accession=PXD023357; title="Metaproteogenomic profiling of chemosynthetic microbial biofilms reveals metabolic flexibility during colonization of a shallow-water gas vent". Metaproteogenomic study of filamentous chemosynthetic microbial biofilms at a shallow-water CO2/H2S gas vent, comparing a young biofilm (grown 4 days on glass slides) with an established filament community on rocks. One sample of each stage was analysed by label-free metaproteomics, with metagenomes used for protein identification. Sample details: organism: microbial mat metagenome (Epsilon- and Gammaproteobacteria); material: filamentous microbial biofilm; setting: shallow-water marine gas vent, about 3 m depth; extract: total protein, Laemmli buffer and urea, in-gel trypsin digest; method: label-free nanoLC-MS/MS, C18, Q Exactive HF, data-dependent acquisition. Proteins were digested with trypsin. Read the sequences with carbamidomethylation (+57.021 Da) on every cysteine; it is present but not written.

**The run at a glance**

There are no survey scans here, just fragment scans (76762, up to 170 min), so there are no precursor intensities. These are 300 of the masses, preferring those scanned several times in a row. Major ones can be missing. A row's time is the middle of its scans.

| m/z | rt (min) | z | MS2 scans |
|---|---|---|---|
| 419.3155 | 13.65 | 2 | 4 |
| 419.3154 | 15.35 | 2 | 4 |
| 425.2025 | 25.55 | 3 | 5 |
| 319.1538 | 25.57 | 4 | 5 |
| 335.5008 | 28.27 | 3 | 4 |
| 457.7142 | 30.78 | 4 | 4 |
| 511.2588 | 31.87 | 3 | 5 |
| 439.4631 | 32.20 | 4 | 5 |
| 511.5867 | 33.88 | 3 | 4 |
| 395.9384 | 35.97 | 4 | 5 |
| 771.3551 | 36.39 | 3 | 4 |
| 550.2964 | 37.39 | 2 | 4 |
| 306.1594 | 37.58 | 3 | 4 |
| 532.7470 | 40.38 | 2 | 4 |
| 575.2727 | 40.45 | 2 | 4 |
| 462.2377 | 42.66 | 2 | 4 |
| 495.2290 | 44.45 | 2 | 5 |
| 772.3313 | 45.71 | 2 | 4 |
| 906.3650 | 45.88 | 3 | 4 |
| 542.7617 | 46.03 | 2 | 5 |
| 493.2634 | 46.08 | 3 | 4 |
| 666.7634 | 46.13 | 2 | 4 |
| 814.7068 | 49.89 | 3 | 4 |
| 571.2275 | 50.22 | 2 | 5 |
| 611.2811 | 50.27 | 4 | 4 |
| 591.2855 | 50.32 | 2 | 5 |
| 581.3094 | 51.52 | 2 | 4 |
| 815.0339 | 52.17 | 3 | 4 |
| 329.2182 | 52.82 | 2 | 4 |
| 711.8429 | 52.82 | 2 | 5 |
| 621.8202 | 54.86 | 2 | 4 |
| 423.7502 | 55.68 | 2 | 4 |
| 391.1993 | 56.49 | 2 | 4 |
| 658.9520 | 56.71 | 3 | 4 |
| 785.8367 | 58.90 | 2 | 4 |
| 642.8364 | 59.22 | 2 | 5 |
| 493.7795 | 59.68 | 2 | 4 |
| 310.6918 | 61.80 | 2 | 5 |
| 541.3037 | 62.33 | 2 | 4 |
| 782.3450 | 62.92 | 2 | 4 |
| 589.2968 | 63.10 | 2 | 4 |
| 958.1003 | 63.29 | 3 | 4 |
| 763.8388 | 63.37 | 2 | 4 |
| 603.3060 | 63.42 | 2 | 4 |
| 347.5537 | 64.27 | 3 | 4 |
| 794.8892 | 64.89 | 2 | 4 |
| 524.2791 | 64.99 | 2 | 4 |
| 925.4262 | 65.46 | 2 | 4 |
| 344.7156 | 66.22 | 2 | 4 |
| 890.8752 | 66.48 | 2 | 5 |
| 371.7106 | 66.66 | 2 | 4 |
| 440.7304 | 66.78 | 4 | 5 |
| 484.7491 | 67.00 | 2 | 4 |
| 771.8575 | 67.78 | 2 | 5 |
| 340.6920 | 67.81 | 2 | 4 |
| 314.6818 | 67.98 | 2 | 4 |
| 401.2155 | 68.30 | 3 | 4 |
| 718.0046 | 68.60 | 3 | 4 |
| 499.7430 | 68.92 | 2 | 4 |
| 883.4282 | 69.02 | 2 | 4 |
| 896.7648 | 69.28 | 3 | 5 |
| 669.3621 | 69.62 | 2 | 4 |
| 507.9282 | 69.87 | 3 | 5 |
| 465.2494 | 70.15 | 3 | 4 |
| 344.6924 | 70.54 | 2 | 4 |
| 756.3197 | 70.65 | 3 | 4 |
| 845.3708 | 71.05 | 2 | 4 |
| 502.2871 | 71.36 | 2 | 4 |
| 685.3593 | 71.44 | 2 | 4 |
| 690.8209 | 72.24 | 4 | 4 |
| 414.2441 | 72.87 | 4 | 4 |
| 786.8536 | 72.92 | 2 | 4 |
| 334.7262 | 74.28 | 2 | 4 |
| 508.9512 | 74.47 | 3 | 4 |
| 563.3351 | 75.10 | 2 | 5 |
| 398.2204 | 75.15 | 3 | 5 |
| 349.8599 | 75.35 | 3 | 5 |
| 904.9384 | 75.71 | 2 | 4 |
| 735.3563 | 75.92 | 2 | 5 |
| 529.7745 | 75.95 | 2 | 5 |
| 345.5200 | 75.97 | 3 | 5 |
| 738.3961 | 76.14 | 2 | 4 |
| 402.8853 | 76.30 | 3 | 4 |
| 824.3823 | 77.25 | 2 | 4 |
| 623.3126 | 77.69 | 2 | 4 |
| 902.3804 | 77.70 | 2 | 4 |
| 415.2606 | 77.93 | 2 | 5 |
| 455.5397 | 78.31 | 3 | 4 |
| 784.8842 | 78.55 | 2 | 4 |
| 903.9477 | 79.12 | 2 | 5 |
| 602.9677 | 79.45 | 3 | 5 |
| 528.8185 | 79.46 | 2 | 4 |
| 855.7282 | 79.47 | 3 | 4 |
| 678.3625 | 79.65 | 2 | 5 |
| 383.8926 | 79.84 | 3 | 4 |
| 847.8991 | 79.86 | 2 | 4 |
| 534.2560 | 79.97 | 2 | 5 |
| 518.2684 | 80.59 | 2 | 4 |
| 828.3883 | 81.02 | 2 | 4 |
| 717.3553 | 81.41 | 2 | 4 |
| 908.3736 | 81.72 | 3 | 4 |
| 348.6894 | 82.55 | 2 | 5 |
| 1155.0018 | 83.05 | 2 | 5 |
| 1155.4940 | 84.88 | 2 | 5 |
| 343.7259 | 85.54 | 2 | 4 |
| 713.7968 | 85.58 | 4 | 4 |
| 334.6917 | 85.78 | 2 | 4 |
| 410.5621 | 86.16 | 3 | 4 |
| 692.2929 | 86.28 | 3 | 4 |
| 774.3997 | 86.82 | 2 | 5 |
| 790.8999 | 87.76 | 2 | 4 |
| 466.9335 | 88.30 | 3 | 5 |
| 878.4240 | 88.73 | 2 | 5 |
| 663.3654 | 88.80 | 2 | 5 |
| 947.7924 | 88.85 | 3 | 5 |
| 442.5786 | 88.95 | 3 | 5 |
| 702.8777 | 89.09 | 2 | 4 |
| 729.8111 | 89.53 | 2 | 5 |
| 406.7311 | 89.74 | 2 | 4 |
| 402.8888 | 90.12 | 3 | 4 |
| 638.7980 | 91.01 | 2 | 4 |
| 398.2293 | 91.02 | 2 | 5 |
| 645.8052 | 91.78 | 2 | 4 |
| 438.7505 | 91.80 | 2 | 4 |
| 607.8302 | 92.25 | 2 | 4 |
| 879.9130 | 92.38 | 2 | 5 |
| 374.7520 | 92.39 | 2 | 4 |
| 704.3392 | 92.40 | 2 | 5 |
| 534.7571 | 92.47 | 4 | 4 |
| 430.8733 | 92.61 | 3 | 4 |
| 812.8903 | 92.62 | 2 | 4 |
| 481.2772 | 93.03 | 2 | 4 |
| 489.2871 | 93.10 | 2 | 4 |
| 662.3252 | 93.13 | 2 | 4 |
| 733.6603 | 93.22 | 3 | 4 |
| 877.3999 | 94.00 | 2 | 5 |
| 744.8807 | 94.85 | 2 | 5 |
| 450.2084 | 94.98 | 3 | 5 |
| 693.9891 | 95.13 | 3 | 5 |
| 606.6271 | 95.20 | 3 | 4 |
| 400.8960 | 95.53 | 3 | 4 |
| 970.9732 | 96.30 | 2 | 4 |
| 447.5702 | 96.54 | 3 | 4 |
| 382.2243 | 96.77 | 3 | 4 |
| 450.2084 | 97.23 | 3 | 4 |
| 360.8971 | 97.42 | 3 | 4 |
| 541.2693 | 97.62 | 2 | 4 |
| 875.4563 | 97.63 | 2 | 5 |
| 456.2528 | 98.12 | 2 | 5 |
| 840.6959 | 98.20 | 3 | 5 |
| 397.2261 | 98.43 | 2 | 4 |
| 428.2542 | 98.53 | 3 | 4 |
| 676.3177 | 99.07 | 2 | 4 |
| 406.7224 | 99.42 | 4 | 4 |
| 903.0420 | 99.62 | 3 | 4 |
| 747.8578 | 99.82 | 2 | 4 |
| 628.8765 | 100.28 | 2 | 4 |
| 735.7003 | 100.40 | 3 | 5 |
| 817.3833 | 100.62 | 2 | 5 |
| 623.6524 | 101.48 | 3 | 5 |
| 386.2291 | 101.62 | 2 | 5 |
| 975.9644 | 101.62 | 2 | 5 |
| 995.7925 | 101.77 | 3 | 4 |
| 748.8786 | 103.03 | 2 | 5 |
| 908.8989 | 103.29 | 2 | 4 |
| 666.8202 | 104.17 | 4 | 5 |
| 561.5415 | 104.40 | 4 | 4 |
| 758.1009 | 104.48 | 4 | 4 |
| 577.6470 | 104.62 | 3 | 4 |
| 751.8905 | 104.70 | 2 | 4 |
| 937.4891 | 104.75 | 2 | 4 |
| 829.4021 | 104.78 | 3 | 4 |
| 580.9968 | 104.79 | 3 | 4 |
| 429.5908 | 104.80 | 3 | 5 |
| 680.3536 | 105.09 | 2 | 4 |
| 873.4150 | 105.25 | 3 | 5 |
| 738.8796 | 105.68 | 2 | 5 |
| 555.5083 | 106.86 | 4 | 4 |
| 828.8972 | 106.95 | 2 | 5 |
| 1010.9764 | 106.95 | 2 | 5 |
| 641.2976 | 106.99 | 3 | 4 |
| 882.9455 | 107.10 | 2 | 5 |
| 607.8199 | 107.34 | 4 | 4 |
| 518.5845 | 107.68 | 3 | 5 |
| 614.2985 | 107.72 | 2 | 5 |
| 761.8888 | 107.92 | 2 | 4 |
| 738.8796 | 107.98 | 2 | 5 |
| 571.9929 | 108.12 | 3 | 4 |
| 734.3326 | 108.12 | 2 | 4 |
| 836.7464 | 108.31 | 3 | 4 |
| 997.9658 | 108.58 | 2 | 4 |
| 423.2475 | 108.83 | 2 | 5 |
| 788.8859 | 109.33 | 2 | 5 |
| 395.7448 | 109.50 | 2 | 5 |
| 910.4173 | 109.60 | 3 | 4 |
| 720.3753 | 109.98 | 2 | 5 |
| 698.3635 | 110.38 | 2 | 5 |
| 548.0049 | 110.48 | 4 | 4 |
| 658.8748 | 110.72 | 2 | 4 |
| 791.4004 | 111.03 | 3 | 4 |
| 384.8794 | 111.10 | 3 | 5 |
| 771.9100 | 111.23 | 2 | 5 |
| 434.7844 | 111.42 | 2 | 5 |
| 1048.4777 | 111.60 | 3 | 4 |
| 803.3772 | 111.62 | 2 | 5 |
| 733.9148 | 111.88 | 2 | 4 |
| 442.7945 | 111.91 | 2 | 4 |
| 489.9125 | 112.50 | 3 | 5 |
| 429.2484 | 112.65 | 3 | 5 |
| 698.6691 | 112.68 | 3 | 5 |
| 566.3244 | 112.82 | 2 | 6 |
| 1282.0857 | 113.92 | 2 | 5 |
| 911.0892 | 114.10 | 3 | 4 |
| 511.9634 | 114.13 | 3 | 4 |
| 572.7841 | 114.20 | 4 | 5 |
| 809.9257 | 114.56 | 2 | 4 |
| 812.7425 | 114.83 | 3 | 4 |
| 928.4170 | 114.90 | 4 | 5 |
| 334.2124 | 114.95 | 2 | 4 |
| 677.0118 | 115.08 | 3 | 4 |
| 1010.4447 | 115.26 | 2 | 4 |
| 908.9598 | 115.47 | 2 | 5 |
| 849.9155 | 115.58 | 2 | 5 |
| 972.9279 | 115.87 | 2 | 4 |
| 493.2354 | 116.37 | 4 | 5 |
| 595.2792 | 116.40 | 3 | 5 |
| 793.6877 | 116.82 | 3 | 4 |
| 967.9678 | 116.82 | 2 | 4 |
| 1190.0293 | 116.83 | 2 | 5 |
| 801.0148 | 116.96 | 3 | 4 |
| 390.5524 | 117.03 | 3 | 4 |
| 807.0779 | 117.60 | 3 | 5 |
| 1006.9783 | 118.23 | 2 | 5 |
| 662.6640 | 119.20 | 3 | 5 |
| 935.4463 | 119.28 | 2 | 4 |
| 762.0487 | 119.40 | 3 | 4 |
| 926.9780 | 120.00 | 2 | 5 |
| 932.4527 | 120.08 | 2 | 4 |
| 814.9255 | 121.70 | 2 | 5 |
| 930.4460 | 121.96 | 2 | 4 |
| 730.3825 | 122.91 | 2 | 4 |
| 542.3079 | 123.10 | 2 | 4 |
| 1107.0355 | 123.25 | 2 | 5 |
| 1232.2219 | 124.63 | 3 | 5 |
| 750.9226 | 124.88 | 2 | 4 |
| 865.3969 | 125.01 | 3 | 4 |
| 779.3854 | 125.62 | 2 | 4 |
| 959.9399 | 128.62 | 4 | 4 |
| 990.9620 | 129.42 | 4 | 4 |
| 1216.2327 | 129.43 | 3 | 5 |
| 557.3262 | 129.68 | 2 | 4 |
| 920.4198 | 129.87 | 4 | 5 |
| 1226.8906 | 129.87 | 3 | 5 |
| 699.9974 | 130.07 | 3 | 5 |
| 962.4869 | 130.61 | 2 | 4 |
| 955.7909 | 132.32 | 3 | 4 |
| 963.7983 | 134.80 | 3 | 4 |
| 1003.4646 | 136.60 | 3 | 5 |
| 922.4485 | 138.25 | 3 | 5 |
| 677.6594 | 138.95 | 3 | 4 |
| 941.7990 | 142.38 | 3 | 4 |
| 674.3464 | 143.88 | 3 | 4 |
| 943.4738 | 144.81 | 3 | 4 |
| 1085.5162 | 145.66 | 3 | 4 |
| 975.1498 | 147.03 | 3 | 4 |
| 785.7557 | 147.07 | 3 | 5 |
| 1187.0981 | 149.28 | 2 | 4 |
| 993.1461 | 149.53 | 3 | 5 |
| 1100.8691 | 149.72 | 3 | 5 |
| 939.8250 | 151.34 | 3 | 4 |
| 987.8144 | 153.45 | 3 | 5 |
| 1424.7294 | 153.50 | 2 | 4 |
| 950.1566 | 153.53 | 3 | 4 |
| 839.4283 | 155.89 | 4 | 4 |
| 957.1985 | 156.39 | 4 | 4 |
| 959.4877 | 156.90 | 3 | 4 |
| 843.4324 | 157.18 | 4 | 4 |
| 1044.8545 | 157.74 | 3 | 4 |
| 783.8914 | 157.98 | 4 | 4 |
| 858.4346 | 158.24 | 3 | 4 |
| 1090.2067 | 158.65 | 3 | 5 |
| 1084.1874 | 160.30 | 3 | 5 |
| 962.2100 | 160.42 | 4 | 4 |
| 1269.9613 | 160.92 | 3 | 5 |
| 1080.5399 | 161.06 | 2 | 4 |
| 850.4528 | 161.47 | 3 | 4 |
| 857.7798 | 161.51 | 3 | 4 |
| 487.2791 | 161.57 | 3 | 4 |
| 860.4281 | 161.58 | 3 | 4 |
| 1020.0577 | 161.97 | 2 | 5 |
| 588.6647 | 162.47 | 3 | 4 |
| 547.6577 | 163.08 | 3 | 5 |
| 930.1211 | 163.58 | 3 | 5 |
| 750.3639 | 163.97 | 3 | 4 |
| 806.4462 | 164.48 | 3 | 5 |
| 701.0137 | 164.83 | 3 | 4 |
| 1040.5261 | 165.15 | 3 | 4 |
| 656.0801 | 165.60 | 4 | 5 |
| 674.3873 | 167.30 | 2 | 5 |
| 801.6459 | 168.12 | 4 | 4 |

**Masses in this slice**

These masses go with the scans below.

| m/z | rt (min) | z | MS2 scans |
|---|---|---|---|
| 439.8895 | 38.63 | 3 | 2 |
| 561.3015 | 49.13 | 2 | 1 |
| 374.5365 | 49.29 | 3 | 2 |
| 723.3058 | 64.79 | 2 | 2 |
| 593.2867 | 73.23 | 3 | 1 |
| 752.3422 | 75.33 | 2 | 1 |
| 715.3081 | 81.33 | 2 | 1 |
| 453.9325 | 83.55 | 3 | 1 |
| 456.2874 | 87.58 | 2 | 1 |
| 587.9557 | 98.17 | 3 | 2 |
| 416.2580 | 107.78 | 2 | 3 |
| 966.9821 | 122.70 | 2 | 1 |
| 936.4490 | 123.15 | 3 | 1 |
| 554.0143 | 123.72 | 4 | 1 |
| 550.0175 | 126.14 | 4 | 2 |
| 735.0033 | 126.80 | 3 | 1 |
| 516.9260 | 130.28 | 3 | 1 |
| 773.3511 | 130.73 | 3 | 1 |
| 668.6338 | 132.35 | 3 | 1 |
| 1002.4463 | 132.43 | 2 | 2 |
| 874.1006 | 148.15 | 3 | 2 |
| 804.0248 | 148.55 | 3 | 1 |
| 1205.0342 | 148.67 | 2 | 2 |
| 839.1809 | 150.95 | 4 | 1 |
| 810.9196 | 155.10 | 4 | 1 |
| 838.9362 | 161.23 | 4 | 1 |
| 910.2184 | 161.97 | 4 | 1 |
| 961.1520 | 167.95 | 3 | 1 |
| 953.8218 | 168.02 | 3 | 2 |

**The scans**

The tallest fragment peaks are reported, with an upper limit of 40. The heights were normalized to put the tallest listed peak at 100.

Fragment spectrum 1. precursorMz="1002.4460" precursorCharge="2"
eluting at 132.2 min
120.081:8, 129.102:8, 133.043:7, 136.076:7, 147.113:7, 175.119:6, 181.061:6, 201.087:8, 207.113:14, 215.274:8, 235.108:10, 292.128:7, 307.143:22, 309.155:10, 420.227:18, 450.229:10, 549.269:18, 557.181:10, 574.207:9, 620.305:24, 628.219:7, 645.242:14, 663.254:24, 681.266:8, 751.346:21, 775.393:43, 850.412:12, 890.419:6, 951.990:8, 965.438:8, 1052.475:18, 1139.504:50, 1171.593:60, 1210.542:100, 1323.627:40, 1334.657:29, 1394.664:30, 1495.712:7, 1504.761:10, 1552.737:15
Peak labels:
147.113 y1 +K
307.143 y2 +C
420.227 y3 +L
549.269 y4 +E
620.305 y5 +A
751.346 y6 +M
850.412 y7 +V
965.438 y8 +D
1052.475 y9 +S
1139.504 y10 +S
1210.542 y11 +A
1323.627 y12 +I
1394.664 y13 +A
1495.712 y14 +T
1552.737 y15 +G
235.108 b2 +SF
292.128 b3 +G
681.266 b7
129.102 y1-H2O
663.254 b7-H2O
207.113 a2
201.087 internal-AE
120.081 Imm-F
133.043 Imm-C(cam)
Best candidate: SFGCGTAIASSDVMAELCK 0.99

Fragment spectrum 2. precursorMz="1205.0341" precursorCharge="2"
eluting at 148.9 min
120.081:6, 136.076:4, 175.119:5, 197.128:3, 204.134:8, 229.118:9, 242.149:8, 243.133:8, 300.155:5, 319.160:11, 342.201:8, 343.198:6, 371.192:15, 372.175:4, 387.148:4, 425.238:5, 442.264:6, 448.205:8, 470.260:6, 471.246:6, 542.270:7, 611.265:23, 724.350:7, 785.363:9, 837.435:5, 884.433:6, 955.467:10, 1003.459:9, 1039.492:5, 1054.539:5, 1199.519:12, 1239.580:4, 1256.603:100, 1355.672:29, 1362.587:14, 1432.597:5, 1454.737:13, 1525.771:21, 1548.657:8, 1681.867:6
Peak labels:
204.134 y2 +GK
319.160 y3 +D
448.205 y4 +E
611.265 y5 +Y
724.350 y6 +I
837.435 y7 +L
1039.492 y9 +SD
1199.519 y10 +C
1362.587 y11 +Y
1548.657 y12 +W
242.149 b3 +AGI
371.192 b4 +E
470.260 b5 +V
343.198 a4
442.264 a5
300.155 internal-GIE
342.201 internal-IEV
120.081 Imm-F
136.076 Imm-Y
Best candidate: AGIEVFDEWYCSDLIYEDGK 0.99

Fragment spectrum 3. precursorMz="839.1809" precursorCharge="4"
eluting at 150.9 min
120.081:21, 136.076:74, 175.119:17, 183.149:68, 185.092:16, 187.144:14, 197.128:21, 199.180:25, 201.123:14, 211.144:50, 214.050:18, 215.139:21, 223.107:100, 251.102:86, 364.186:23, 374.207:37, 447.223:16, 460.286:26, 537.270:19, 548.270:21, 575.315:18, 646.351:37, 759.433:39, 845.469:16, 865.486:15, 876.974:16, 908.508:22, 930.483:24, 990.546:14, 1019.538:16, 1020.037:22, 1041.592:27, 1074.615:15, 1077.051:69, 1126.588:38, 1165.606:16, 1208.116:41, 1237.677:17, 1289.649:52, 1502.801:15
Peak labels:
175.119 y1 +R
460.286 y4 +TLA
575.315 y5 +D
646.351 y6 +A
759.433 y7 +I
1074.615 y10 +TTI
1237.677 y11 +Y
1502.801 y14 +GHA
876.974 y16^2+ +HI
1019.538 y19^2+ +DVA
1077.051 y20^2+ +N(+0.98)
1126.588 y21^2+ +V
1208.116 y22^2+ +Y
1289.649 y23^2+ +Y
251.102 b2 +SY
364.186 b3 +I
447.223 b4-H2O
548.270 b5-H2O
223.107 a2
183.149 internal-PI-CO
187.144 internal-IT-CO
197.128 internal-IT-H2O
211.144 internal-PI
215.139 internal-IT
374.207 internal-PIY
537.270 internal-PIYY
136.076 Imm-Y
1020.037 y19^2+ iso1
Best candidate: SYITTPIYYVN(+0.98)DVAHIGHAYTTIIADTLAR 0.95

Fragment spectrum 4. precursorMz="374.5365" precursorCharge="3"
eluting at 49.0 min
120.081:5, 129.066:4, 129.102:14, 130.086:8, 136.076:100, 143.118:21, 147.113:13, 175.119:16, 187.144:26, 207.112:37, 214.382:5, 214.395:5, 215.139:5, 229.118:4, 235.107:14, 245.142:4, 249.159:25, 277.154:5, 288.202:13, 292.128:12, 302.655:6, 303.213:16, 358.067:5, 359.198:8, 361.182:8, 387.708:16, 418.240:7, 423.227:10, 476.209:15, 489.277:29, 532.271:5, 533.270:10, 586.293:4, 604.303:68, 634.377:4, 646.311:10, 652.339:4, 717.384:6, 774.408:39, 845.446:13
Peak labels:
147.113 y1 +K
303.213 y2 +R
418.240 y3 +D
489.277 y4 +A
245.142 y4^2+
604.303 y5 +D
302.655 y5^2+
717.384 y6 +I
359.198 y6^2+
774.408 y7 +G
387.708 y7^2+
845.446 y8 +A
423.227 y8^2+
277.154 b2 +IY
129.102 y1-H2O
130.086 y1-NH3
586.293 y5-H2O
249.159 a2
129.066 internal-AG
207.112 internal-YA-CO
229.118 internal-ID
235.107 internal-YA
292.128 internal-YAG
136.076 Imm-Y
Best candidate: IYAGIDADRK 0.99

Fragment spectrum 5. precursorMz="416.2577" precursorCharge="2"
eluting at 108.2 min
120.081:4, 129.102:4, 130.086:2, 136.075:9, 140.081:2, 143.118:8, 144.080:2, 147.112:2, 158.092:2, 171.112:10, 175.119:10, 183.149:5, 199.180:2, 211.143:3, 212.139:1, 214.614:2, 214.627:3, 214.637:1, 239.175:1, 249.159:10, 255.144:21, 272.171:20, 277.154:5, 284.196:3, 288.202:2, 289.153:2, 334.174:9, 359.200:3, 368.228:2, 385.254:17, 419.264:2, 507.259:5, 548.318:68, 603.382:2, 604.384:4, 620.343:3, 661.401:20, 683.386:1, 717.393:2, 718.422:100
Peak labels:
175.119 y1 +R
272.171 y2 +P
385.254 y3 +I
548.318 y4 +Y
661.401 y5 +I
718.422 y6 +G
171.112 b2 +IG
284.196 b3 +I
158.092 y1-NH3
255.144 y2-NH3
368.228 y3-NH3
143.118 a2
183.149 internal-IP-CO
211.143 internal-IP
249.159 internal-IY-CO
277.154 internal-IY
334.174 internal-GIY
136.075 Imm-Y
Best candidate: IGIYIPR 0.95

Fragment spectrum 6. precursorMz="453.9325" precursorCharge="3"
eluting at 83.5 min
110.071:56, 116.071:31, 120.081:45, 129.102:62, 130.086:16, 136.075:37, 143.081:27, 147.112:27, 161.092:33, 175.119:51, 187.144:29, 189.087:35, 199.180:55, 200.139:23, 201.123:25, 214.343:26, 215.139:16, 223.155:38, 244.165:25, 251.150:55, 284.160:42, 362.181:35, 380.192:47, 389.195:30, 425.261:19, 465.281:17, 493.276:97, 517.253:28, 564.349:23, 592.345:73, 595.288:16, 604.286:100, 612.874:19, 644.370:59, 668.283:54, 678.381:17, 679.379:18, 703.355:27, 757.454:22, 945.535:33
Peak labels:
147.112 y1 +K
244.165 y2 +P
644.370 y6
757.454 y7 +I
945.535 y9 +ST
189.087 b2 +ST
129.102 y1-H2O
130.086 y1-NH3
284.160 b3-H2O
161.092 a2
Best candidate: STLISTISNAKPK 0.99

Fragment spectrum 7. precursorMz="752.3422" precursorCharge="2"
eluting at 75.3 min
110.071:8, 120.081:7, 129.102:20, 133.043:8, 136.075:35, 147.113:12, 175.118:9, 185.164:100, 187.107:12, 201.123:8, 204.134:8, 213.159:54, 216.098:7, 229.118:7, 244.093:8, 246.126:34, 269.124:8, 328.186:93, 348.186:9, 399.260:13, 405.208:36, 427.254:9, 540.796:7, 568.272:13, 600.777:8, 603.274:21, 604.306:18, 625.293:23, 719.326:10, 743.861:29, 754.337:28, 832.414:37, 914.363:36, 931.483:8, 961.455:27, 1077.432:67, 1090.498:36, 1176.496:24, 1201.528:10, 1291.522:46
Peak labels:
147.113 y1 +K
204.134 y2 +G
348.186 y4 +GS
405.208 y5 +G
568.272 y6 +Y
625.293 y7 +G
754.337 y8 +E
914.363 y9 +C
1077.432 y10 +Y
1176.496 y11 +V
1291.522 y12 +D
213.159 b2 +LV
328.186 b3 +D
427.254 b4 +V
129.102 y1-H2O
187.107 y2-NH3
185.164 a2
399.260 a4
133.043 Imm-C(cam)
136.075 Imm-Y
Best candidate: LVDVYCEGYGGSGK 0.99

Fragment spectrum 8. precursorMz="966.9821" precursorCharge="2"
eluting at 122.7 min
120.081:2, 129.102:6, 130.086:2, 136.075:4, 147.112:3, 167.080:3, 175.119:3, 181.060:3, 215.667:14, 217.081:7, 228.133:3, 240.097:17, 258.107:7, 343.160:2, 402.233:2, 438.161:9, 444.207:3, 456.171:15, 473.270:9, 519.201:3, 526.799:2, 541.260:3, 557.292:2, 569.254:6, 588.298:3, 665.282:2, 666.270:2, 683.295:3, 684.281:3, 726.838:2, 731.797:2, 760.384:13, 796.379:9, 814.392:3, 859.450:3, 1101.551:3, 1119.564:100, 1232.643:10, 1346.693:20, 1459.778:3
Peak labels:
147.112 y1 +K
402.233 y4 +TGP
473.270 y5 +A
588.298 y6 +D
760.384 y8 +TA
859.450 y9 +V
1119.564 y11 +PY
1232.643 y12 +L
1346.693 y13 +N
1459.778 y14 +I
258.107 b2 +EQ
814.392 b7
129.102 y1-H2O
130.086 y1-NH3
1101.551 y11-H2O
240.097 b2-H2O
456.171 b4-H2O
569.254 b5-H2O
683.295 b6-H2O
684.281 b6-NH3
796.379 b7-H2O
217.081 internal-TD
228.133 internal-IN
343.160 internal-DIN
444.207 internal-TDIN
136.075 Imm-Y
Best candidate: EQTDINLPYVTADATGPK 0.99

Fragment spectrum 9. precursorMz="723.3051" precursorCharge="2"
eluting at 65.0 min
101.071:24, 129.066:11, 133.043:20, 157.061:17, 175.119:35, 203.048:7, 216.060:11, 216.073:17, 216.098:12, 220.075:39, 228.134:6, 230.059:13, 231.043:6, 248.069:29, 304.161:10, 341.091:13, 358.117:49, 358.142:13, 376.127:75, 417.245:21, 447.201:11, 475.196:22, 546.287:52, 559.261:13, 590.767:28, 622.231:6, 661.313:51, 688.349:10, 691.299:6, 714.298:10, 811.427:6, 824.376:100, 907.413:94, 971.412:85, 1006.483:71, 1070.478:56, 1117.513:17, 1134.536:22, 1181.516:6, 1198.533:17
Peak labels:
175.119 y1 +R
304.161 y2 +E
417.245 y3 +L
546.287 y4 +E
661.313 y5 +D
824.376 y6 +Y
971.412 y7 +M(+15.99)
1070.478 y8 +V
1198.533 y9 +Q
248.069 b2 +CS
376.127 b3 +Q
475.196 b4 +V
622.231 b5 +M(+15.99)
907.413 y7-CH4SO
1006.483 y8-CH4SO
1134.536 y9-CH4SO
1181.516 y9-NH3
590.767 y9-H2O^2+
230.059 b2-H2O
358.117 b3-H2O
133.043 a1
220.075 a2
447.201 a4
714.298 p-H2O^2+
216.098 internal-SQ
228.134 internal-QV
101.071 Imm-Q
Best candidate: CSQVM(+15.99)YDELER 0.99

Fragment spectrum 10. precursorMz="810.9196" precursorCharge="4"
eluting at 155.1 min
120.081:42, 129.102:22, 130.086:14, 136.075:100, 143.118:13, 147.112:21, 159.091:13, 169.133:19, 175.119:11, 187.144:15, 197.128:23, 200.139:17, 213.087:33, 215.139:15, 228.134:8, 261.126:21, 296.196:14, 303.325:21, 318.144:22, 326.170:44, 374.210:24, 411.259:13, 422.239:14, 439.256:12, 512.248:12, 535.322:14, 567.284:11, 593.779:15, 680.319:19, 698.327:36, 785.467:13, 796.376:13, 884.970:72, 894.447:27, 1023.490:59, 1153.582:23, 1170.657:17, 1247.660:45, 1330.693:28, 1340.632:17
Peak labels:
147.112 y1 +K
422.239 y3 +FQ
535.322 y4 +L
785.467 y6 +HI
1170.657 y10
1330.693 y11 +C
884.970 y15^2+
228.134 b2 +NI
567.284 b5 +THT
698.327 b6 +M
894.447 b8 +PV
1023.490 b9 +E
512.248 b9^2+
593.779 b10^2+ +Y
129.102 y1-H2O
130.086 y1-NH3
680.319 b6-H2O
1340.632 b12-H2O
200.139 a2
169.133 internal-PV-CO
187.144 internal-IT-CO
197.128 internal-PV
213.087 internal-PD
215.139 internal-IT
326.170 internal-PVE
439.256 internal-LPDL
120.081 Imm-F
136.075 Imm-Y
Best candidate: NITHTMPVEYATLPDLLCSANLHILFQK at M+1 0.90

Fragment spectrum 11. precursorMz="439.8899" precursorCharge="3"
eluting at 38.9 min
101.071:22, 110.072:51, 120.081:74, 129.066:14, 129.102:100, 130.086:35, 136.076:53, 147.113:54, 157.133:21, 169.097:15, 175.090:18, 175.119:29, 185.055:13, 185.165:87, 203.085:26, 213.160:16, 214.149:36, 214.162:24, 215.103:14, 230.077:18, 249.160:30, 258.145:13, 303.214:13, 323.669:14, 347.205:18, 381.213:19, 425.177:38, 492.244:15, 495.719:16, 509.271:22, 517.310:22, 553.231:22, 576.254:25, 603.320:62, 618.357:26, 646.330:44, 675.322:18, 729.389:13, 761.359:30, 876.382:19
Peak labels:
175.119 y1 +R
303.214 y2 +K
517.310 y4 +DV
618.357 y5 +T
425.177 b4
729.389 y6-NH3
101.071 Imm-Q
110.072 Imm-H
120.081 Imm-F
Best candidate: HSEAFQTDVKR 0.85

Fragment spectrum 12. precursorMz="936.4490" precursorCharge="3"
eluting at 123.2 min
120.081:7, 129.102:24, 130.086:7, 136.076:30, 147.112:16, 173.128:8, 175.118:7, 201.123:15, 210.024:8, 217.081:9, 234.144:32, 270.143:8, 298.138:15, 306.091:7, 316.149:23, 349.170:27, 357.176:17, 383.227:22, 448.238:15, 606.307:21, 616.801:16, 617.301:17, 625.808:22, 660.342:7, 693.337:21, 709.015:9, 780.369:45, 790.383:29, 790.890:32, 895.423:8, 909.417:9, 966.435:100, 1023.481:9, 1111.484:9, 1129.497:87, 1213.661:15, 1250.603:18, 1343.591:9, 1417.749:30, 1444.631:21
Peak labels: none made
Best candidate: no confident match

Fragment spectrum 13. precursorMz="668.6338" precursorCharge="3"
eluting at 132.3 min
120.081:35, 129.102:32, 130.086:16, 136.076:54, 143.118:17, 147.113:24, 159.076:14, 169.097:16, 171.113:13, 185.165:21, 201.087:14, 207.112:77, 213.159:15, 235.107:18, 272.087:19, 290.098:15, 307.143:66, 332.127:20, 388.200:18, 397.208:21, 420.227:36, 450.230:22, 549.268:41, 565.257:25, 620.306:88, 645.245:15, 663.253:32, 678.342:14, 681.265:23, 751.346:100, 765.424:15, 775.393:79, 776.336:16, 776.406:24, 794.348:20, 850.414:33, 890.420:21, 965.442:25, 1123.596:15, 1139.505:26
The same neutral mass as scan 1, at another charge and at about the same time. Shared peaks include that scan's y2, y3, y4, y5, y6, y7, y8 and y10.
Peak labels:
147.113 y1 +K
307.143 y2 +C
420.227 y3 +L
549.268 y4 +E
620.306 y5 +A
751.346 y6 +M
850.414 y7 +V
965.442 y8 +D
1139.505 y10 +SS
235.107 b2 +SF
681.265 b7
794.348 b8 +I
129.102 y1-H2O
130.086 y1-NH3
663.253 b7-H2O
776.336 b8-H2O
207.112 a2
159.076 internal-GT
201.087 internal-AE
272.087 internal-SSD-H2O
290.098 internal-SSD
332.127 internal-MAE
120.081 Imm-F
Best candidate: SFGCGTAIASSDVMAELCK 0.99

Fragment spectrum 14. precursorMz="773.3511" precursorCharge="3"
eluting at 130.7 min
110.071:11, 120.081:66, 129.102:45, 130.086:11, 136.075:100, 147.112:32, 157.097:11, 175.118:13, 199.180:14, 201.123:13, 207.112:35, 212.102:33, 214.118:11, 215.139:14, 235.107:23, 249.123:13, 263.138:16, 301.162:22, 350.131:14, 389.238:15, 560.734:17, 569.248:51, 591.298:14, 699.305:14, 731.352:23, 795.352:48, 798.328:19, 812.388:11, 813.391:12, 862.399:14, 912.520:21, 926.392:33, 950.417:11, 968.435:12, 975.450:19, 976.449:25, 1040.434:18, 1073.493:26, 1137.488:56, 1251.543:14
Peak labels:
147.112 y1 +K
389.238 y3 +LE
591.298 y5 +SD
795.352 y7 +GM(+15.99)
926.392 y8 +M
1040.434 y9 +N
1137.488 y10 +P
569.248 y10^2+
235.107 b2 +YA
350.131 b3 +D
798.328 b7
968.435 b9 +LG
129.102 y1-H2O
130.086 y1-NH3
731.352 y7-CH4SO
862.399 y8-CH4SO
1073.493 y10-CH4SO
560.734 y10-NH3^2+
950.417 b9-H2O
207.112 a2
157.097 internal-GV
212.102 internal-NP
214.118 internal-VN
249.123 internal-TF
120.081 Imm-F
136.075 Imm-Y
Best candidate: YADTFT(+27.99)ALGVNPNMGM(+15.99)SDLEK 0.45; YADT(+27.99)FTALGVNPNMGM(+15.99)SDLEK 0.45
Localization is not certain.

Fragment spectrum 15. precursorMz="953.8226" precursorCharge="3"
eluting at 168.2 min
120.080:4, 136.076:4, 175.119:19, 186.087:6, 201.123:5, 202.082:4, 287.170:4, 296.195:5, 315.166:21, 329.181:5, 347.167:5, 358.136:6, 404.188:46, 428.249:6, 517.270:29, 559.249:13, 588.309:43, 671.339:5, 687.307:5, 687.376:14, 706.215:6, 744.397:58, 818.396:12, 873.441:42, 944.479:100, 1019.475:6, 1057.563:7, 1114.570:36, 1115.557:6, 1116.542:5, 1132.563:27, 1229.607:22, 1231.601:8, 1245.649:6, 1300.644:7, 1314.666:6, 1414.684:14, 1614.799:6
Peak labels:
175.119 y1 +R
347.167 y3 +GD
404.188 y4 +G
517.270 y5 +I
588.309 y6 +A
687.376 y7 +V
744.397 y8 +G
873.441 y9 +E
944.479 y10 +A
1057.563 y11 +I
1114.570 y12 +G
1229.607 y13 +D
1300.644 y14 +A
1414.684 y15 +N
1614.799 y17 +SI
202.082 b3 +SGG
315.166 b4 +L
818.396 b8
1019.475 b10 +SN
1132.563 b11 +I
1245.649 b12 +I
559.249 b6-NH3
687.307 b7-H2O
1314.666 b13-H2O
287.170 a4
186.087 internal-NA
201.123 internal-LS
358.136 internal-NADG
428.249 internal-LSNI
120.080 Imm-F
Best candidate: SGGLFNELSNIISINADGIAEGVAIGGDR 0.99

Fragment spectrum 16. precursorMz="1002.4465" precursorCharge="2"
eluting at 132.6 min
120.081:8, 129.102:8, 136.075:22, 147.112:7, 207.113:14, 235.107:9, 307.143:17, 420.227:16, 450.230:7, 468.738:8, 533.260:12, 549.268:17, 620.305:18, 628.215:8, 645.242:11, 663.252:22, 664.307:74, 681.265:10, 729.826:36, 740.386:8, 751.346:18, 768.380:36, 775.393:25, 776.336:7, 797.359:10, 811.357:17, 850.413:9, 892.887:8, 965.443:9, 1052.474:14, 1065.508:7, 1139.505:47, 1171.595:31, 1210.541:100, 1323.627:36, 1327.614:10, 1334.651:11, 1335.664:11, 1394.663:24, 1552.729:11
The same precursor as scan 1 and at about the same time. Shared peaks include that scan's y7, y8, y9, y10, y11, y12, y13 and y15.
Peak labels:
147.112 y1 +K
307.143 y2 +C
420.227 y3 +L
549.268 y4 +E
620.305 y5 +A
751.346 y6 +M
850.413 y7 +V
965.443 y8 +D
1052.474 y9 +S
1139.505 y10 +S
1210.541 y11 +A
1323.627 y12 +I
1394.663 y13 +A
1552.729 y15 +GT
235.107 b2 +SF
681.265 b7
129.102 y1-H2O
663.252 b7-H2O
776.336 b8-H2O
207.113 a2
120.081 Imm-F
Best candidate: SFGCGTAIASSDVMAELCK 0.99

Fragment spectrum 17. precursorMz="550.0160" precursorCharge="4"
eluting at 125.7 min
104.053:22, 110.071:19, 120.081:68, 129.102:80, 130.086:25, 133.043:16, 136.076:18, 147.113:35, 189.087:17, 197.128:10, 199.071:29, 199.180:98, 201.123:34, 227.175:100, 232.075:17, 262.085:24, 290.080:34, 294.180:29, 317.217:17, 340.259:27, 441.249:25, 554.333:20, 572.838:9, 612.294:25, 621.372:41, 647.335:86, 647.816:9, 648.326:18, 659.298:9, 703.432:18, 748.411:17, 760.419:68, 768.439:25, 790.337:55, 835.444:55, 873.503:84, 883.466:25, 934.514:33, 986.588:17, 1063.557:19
Peak labels:
147.113 y1 +K
294.180 y2 +F
441.249 y3 +F
554.333 y4 +I
748.411 y6 +GH
835.444 y7 +S
934.514 y8 +V
1063.557 y9 +E
612.294 y10^2+ +C
647.816 y11^2+ +A
790.337 b7
129.102 y1-H2O
130.086 y1-NH3
104.053 Imm-M
110.071 Imm-H
120.081 Imm-F
133.043 Imm-C(cam)
Best candidate: MKETNADLACEVSGHIFFK 0.99

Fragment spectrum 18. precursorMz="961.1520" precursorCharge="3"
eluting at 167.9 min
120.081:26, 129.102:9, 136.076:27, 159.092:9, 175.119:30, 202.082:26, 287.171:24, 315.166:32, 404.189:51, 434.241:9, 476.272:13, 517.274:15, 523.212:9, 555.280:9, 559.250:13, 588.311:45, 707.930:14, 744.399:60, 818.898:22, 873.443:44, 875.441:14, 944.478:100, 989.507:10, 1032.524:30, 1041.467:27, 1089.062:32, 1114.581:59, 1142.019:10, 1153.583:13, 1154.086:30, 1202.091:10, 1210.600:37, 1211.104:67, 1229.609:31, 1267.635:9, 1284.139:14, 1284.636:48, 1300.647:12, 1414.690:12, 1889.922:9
Peak labels: none made
Best candidate: unassigned

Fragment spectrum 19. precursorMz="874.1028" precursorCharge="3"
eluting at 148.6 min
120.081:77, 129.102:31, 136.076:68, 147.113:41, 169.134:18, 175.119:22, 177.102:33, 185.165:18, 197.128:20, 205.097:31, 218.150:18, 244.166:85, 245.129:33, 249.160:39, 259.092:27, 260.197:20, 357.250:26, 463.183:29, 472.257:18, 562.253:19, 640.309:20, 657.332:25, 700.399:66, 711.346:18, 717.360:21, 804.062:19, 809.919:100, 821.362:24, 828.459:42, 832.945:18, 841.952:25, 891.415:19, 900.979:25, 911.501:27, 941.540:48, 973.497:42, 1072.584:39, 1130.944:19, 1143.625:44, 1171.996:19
Peak labels:
147.113 y1 +K
244.166 y2 +P
357.250 y3 +L
700.399 y7
828.459 y8 +Q
941.540 y9 +L
1072.584 y10 +M
1143.625 y11 +A
205.097 b2 +GF
463.183 b4 +EE
562.253 b5 +V
129.102 y1-H2O
177.102 a2
169.134 internal-VP-CO
197.128 internal-VP
245.129 internal-PF
259.092 internal-EE
472.257 internal-PFIN
657.332 internal-PFINNA
120.081 Imm-F
Best candidate: GFEEVCVPFINNAAMLQGTGQLPK 0.99

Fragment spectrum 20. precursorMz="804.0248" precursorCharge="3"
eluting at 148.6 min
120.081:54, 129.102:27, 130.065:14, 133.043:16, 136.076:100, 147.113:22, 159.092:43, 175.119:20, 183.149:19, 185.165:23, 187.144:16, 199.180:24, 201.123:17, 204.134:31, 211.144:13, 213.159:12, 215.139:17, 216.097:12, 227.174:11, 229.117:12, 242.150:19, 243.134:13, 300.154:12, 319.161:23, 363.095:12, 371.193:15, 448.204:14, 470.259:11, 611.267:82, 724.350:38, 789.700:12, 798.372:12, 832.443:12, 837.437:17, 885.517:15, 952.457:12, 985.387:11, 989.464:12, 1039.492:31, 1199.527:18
Peak labels:
147.113 y1 +K
204.134 y2 +G
319.161 y3 +D
448.204 y4 +E
611.267 y5 +Y
724.350 y6 +I
837.437 y7 +L
952.457 y8 +D
1039.492 y9 +S
1199.527 y10 +C
242.150 b3 +AGI
371.193 b4 +E
470.259 b5 +V
129.102 y1-H2O
199.180 internal-LI-CO
201.123 internal-EV-CO
215.139 internal-IE-CO
227.174 internal-LI
229.117 internal-EV
243.134 internal-IE
300.154 internal-GIE
363.095 internal-CSD
120.081 Imm-F
133.043 Imm-C(cam)
136.076 Imm-Y
159.092 Imm-W
Best candidate: AGIEVFDEWYCSDLIYEDGK at M+1 0.99

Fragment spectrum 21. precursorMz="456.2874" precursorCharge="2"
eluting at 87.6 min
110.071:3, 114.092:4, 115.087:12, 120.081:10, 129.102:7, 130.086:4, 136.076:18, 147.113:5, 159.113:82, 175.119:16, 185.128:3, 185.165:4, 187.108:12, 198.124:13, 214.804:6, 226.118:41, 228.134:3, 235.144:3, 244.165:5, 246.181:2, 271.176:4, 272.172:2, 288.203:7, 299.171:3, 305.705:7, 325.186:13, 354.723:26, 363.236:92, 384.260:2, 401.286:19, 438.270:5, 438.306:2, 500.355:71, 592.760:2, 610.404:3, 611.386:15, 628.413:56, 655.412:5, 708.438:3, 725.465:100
Peak labels:
175.119 y1 +R
288.203 y2 +I
401.286 y3 +I
500.355 y4 +V
628.413 y5 +Q
725.465 y6 +P
363.236 y6^2+
187.108 b2 +SV
271.176 y2-NH3
384.260 y3-NH3
611.386 y5-NH3
708.438 y6-NH3
354.723 y6-NH3^2+
159.113 a2
198.124 internal-PQ-CO
226.118 internal-PQ
228.134 internal-QV
325.186 internal-VPQ
438.270 internal-PQVI
Best candidate: SVPQVIIR 0.98

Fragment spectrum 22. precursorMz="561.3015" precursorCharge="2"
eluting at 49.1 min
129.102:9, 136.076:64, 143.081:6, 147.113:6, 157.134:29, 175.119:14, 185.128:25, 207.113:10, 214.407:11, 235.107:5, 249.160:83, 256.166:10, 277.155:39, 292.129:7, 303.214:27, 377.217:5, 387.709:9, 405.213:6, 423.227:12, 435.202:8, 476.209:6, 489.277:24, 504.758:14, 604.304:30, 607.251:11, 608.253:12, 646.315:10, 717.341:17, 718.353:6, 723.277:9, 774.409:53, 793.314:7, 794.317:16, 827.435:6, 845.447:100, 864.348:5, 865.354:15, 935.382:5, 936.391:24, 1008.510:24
The same neutral mass as scan 4, at another charge and at about the same time. Shared peaks include that scan's y1, y2, y4, y5, y7, y7^2+, y8 and y8^2+.
Peak labels:
147.113 y1 +K
303.214 y2 +R
489.277 y4 +AD
604.304 y5 +D
774.409 y7 +GI
387.709 y7^2+
845.447 y8 +A
423.227 y8^2+
1008.510 y9 +Y
504.758 y9^2+
277.155 b2 +IY
405.213 b4 +AG
129.102 y1-H2O
827.435 y8-H2O
249.160 a2
377.217 a4
207.113 internal-YA-CO
235.107 internal-YA
292.129 internal-YAG
136.076 Imm-Y
Best candidate: IYAGIDADRK 0.99

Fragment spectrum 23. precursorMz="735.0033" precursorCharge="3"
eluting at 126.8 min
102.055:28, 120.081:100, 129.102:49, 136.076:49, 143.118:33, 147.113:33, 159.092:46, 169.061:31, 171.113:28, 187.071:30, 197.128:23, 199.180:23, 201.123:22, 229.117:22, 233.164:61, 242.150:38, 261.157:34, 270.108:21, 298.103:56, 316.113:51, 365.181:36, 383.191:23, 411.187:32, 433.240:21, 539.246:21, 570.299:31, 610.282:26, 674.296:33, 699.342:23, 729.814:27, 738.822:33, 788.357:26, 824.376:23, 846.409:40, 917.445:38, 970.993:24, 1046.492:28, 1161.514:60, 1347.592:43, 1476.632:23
Peak labels:
147.113 y1 +K
261.157 y2 +N
433.240 y4 +TA
570.299 y5 +H
699.342 y6 +E
846.409 y7 +F
917.445 y8 +A
1046.492 y9 +E
1161.514 y10 +D
1347.592 y11 +W
674.296 y11^2+
1476.632 y12 +E
738.822 y12^2+
788.357 y13^2+ +V
187.071 b2 +EG
316.113 b3 +E
129.102 y1-H2O
729.814 y12-H2O^2+
169.061 b2-H2O
298.103 b3-H2O
411.187 b4-H2O
539.246 b5-H2O
610.282 b6-H2O
102.055 a1
143.118 internal-AV-CO
171.113 internal-AV
201.123 internal-VE-CO
229.117 internal-VE
242.150 internal-LQ
120.081 Imm-F
159.092 Imm-W
Best candidate: EGELQAVEWDEAFEHTANK 0.99

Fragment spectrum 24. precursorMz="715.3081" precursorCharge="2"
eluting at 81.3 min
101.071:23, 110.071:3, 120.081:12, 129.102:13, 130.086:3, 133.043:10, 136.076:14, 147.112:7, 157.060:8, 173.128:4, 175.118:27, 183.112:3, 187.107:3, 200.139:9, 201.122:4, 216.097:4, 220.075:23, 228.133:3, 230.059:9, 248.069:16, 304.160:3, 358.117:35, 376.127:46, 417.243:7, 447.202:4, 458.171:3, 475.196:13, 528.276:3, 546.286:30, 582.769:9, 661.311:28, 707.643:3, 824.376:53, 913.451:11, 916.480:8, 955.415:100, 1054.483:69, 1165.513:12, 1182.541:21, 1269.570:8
Relative to scan 9, this peptide measures about 15.99 Da lighter. Shared peaks include scan 9's b3, b4, y1, y2, y3, y4, y5 and y6. Moved by the same mass: scan 9's y7 to 955.415, y8 to 1054.483, y9 to 1182.541.
Peak labels:
175.118 y1 +R
304.160 y2 +E
417.243 y3 +L
546.286 y4 +E
661.311 y5 +D
824.376 y6 +Y
955.415 y7 +M
1054.483 y8 +V
1182.541 y9 +Q
1269.570 y10 +S
248.069 b2 +CS
376.127 b3 +Q
475.196 b4 +V
528.276 y4-H2O
1165.513 y9-NH3
582.769 y9-H2O^2+
230.059 b2-H2O
358.117 b3-H2O
458.171 b4-NH3
133.043 a1
220.075 a2
447.202 a4
200.139 internal-QV-CO
216.097 internal-SQ
228.133 internal-QV
101.071 Imm-Q
136.076 Imm-Y
Best candidate: CSQVMYDELER 0.99

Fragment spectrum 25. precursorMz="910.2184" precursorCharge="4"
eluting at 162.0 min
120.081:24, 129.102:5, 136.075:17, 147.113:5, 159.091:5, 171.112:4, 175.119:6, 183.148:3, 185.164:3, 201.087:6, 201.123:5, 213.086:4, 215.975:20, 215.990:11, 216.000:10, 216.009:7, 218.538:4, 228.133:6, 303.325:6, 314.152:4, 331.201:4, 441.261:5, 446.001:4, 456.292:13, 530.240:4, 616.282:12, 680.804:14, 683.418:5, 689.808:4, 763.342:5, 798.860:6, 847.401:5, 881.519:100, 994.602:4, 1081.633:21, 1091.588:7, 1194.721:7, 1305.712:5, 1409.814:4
Peak labels:
175.119 y1 +R
456.292 y4 +PIA
683.418 y6 +NL
881.519 y8 +PT
441.261 y8^2+
994.602 y9 +I
1081.633 y10 +S
1194.721 y11 +L
201.087 internal-EA
201.123 internal-LS
228.133 internal-NL
120.081 Imm-F
136.075 Imm-Y
Best candidate: LAGMTGTAQTEATEFAEIYN(+0.98)LEVLSIPTNLPIAR at M+2 0.45; LAGMTGTAQ(+0.98)TEATEFAEIYNLEVLSIPTNLPIAR at M+2 0.10

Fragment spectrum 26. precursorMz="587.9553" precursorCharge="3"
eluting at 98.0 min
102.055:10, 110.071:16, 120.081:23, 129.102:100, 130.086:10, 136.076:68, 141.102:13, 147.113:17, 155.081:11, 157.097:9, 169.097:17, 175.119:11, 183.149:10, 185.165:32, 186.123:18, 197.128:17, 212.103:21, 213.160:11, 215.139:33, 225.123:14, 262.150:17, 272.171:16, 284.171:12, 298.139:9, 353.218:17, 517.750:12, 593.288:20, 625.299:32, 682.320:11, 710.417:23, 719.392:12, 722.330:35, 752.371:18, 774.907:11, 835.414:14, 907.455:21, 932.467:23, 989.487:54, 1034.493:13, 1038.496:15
Peak labels:
147.113 y1 +K
719.392 y6
907.455 y8 +GM
1038.496 y9 +M
625.299 y11^2+ +PN
682.320 y12^2+ +N
129.102 y1-H2O
130.086 y1-NH3
225.123 b2-H2O
593.288 b6-NH3
102.055 a1
215.139 a2
Best candidate: ELGVNPNMGMSDLEKK 0.90

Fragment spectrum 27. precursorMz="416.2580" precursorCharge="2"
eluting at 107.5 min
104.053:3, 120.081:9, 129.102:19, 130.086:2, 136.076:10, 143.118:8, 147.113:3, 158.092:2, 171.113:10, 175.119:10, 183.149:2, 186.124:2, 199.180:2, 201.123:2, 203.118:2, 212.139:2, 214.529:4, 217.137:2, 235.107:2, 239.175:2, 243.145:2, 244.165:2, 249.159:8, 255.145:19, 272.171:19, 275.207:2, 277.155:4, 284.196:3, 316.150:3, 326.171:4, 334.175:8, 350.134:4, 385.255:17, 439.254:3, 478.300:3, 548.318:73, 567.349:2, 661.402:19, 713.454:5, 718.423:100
Same precursor as scan 5. The peaks in common include scan 5's b2, b3, y1, y2, y3, y4, y5 and y6.
Peak labels:
175.119 y1 +R
272.171 y2 +P
385.255 y3 +I
548.318 y4 +Y
661.402 y5 +I
718.423 y6 +G
171.113 b2 +IG
284.196 b3 +I
158.092 y1-NH3
255.145 y2-NH3
143.118 a2
249.159 internal-IY-CO
277.155 internal-IY
334.175 internal-GIY
136.076 Imm-Y
Best candidate: IGIYIPR 0.99

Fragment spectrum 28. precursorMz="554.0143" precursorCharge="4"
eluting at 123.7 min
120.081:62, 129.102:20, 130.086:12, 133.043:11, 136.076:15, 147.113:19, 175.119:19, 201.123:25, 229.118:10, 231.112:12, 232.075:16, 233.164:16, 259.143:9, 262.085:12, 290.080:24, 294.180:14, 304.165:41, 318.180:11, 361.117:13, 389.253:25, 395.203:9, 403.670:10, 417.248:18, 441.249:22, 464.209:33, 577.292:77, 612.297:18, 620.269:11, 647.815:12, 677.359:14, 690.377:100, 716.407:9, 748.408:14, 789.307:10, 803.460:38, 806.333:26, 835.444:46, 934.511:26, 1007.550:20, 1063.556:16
Against scan 17, the neutral mass is about 15.99 Da heavier. Shared peaks include that scan's y2, y3, y6, y7, y8, y9, y10^2+ and y11^2+. Shifted by that mass: that scan's b7 to 806.333.
Peak labels:
147.113 y1 +K
294.180 y2 +F
441.249 y3 +F
748.408 y6 +GHI
835.444 y7 +S
934.511 y8 +V
1063.556 y9 +E
612.297 y10^2+ +C
647.815 y11^2+ +A
620.269 b5
806.333 b7 +AD
403.670 b7^2+
129.102 y1-H2O
130.086 y1-NH3
789.307 b7-NH3
361.117 internal-ACE
395.203 internal-SGHI
120.081 Imm-F
133.043 Imm-C(cam)
Best candidate: M(+15.99)KETNADLACEVSGHIFFK 0.99

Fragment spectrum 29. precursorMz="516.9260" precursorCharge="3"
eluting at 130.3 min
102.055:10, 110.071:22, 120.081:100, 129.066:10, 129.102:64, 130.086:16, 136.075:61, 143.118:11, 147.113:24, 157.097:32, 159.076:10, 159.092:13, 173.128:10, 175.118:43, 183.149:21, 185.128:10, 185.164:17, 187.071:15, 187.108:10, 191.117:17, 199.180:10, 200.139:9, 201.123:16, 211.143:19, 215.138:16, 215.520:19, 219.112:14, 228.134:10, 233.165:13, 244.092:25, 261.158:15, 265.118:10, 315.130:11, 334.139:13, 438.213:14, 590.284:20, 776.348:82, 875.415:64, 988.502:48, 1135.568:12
Peak labels:
175.118 y1 +R
590.284 y4 +HFM
776.348 y6 +GE
875.415 y7 +V
438.213 y7^2+
988.502 y8 +L
1135.568 y9 +F
157.097 b2 +VG
228.134 b3 +A
129.102 a2
200.139 a3
129.066 internal-GA
159.076 internal-AD-CO
187.071 internal-AD
191.117 internal-AF-CO
219.112 internal-AF
233.165 internal-FL-CO
244.092 internal-GAD
261.158 internal-FL
315.130 internal-GADA
334.139 internal-DAF
102.055 Imm-E
110.071 Imm-H
120.081 Imm-F
Best candidate: VGADAFLVGEHFMR 0.99

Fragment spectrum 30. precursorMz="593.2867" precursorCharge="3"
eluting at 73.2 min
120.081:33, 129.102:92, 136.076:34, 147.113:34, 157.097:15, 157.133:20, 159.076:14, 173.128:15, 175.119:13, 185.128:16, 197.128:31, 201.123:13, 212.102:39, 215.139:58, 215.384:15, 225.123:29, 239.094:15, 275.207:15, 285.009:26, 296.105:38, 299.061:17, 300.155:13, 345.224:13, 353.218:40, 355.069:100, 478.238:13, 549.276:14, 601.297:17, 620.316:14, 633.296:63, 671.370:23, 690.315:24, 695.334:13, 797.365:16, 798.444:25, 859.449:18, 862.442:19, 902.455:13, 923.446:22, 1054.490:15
Relative to scan 26, this peptide measures about 15.99 Da heavier. Shared peaks include scan 26's y1. Moved by the same mass, divided by the ion's charge: that scan's y8 to 923.446, y9 to 1054.490, y11^2+ to 633.296, y12^2+ to 690.315.
Peak labels:
147.113 y1 +K
275.207 y2 +K
923.446 y8
1054.490 y9 +M
633.296 y11^2+ +PN
690.315 y12^2+ +N
300.155 b3 +ELG
129.102 y1-H2O
859.449 y8-CH4SO
601.297 y11-CH4SO^2+
225.123 b2-H2O
215.139 a2
Best candidate: ELGVNPNMGM(+15.99)SDLEKK 0.90

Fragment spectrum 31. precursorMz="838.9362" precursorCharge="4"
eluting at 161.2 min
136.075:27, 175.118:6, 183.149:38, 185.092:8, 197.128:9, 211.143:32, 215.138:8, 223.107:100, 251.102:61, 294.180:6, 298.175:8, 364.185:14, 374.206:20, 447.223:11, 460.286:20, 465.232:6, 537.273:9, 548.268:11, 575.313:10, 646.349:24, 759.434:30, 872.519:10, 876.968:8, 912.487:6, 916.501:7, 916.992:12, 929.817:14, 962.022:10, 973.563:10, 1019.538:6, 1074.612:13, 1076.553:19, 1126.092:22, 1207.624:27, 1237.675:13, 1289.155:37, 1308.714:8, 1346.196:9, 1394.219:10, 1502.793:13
Against scan 3, the neutral mass is about 0.98 Da lighter. Recurring here: scan 3's y5, y6, y7, y10, y11, y14, y16^2+ and y19^2+. Shifted by that mass, divided by the ion's charge: scan 3's y20^2+ to 1076.553, y21^2+ to 1126.092, y22^2+ to 1207.624, y23^2+ to 1289.155.
Peak labels:
175.118 y1 +R
460.286 y4 +TLA
575.313 y5 +D
646.349 y6 +A
759.434 y7 +I
872.519 y8 +I
973.563 y9 +T
1074.612 y10 +T
1237.675 y11 +Y
1308.714 y12 +A
1502.793 y14 +GH
876.968 y16^2+ +HI
912.487 y17^2+ +A
962.022 y18^2+ +V
1019.538 y19^2+ +D
1076.553 y20^2+ +N
1126.092 y21^2+ +V
1207.624 y22^2+ +Y
1289.155 y23^2+ +Y
1394.219 y25^2+ +PI
929.817 y25^3+
251.102 b2 +SY
364.185 b3 +I
465.232 b4 +T
447.223 b4-H2O
548.268 b5-H2O
223.107 a2
183.149 internal-PI-CO
197.128 internal-IT-H2O
211.143 internal-PI
215.138 internal-IT
374.206 internal-PIY
537.273 internal-PIYY
136.075 Imm-Y
Best candidate: SYITTPIYYVNDVAHIGHAYTTIIADTLAR 0.99

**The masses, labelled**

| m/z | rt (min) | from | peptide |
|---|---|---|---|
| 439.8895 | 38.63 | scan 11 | HSEAFQTDVKR |
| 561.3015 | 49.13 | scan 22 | IYAGIDADRK |
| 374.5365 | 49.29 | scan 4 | IYAGIDADRK |
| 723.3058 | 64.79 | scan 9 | CSQVM(+15.99)YDELER |
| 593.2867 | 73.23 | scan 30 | ELGVNPNMGM(+15.99)SDLEKK |
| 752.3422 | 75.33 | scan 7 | LVDVYCEGYGGSGK |
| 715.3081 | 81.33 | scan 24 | CSQVMYDELER |
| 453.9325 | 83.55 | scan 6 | STLISTISNAKPK |
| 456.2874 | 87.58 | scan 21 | SVPQVIIR |
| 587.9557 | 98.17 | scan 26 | ELGVNPNMGMSDLEKK |
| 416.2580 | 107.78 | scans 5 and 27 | IGIYIPR |
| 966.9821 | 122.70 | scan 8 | EQTDINLPYVTADATGPK |
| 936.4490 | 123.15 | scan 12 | unassigned |
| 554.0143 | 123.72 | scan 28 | M(+15.99)KETNADLACEVSGHIFFK |
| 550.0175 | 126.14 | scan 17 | MKETNADLACEVSGHIFFK |
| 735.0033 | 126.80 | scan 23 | EGELQAVEWDEAFEHTANK |
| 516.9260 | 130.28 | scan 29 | VGADAFLVGEHFMR |
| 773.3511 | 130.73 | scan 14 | YADTFT(+27.99)ALGVNPNMGM(+15.99)SDLEK (site uncertain) |
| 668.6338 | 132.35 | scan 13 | SFGCGTAIASSDVMAELCK |
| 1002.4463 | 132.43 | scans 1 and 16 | SFGCGTAIASSDVMAELCK |
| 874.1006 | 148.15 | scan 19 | GFEEVCVPFINNAAMLQGTGQLPK |
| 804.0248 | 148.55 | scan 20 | AGIEVFDEWYCSDLIYEDGK at M+1 |
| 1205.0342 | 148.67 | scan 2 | AGIEVFDEWYCSDLIYEDGK |
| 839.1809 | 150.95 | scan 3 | SYITTPIYYVN(+0.98)DVAHIGHAYTTIIADTLAR |
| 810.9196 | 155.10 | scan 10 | NITHTMPVEYATLPDLLCSANLHILFQK at M+1 |
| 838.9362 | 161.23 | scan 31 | SYITTPIYYVNDVAHIGHAYTTIIADTLAR |
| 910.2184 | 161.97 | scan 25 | LAGMTGTAQTEATEFAEIYN(+0.98)LEVLSIPTNLPIAR at M+2 (only a guess) |
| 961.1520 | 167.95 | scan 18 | unassigned |
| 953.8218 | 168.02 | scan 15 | SGGLFNELSNIISINADGIAEGVAIGGDR |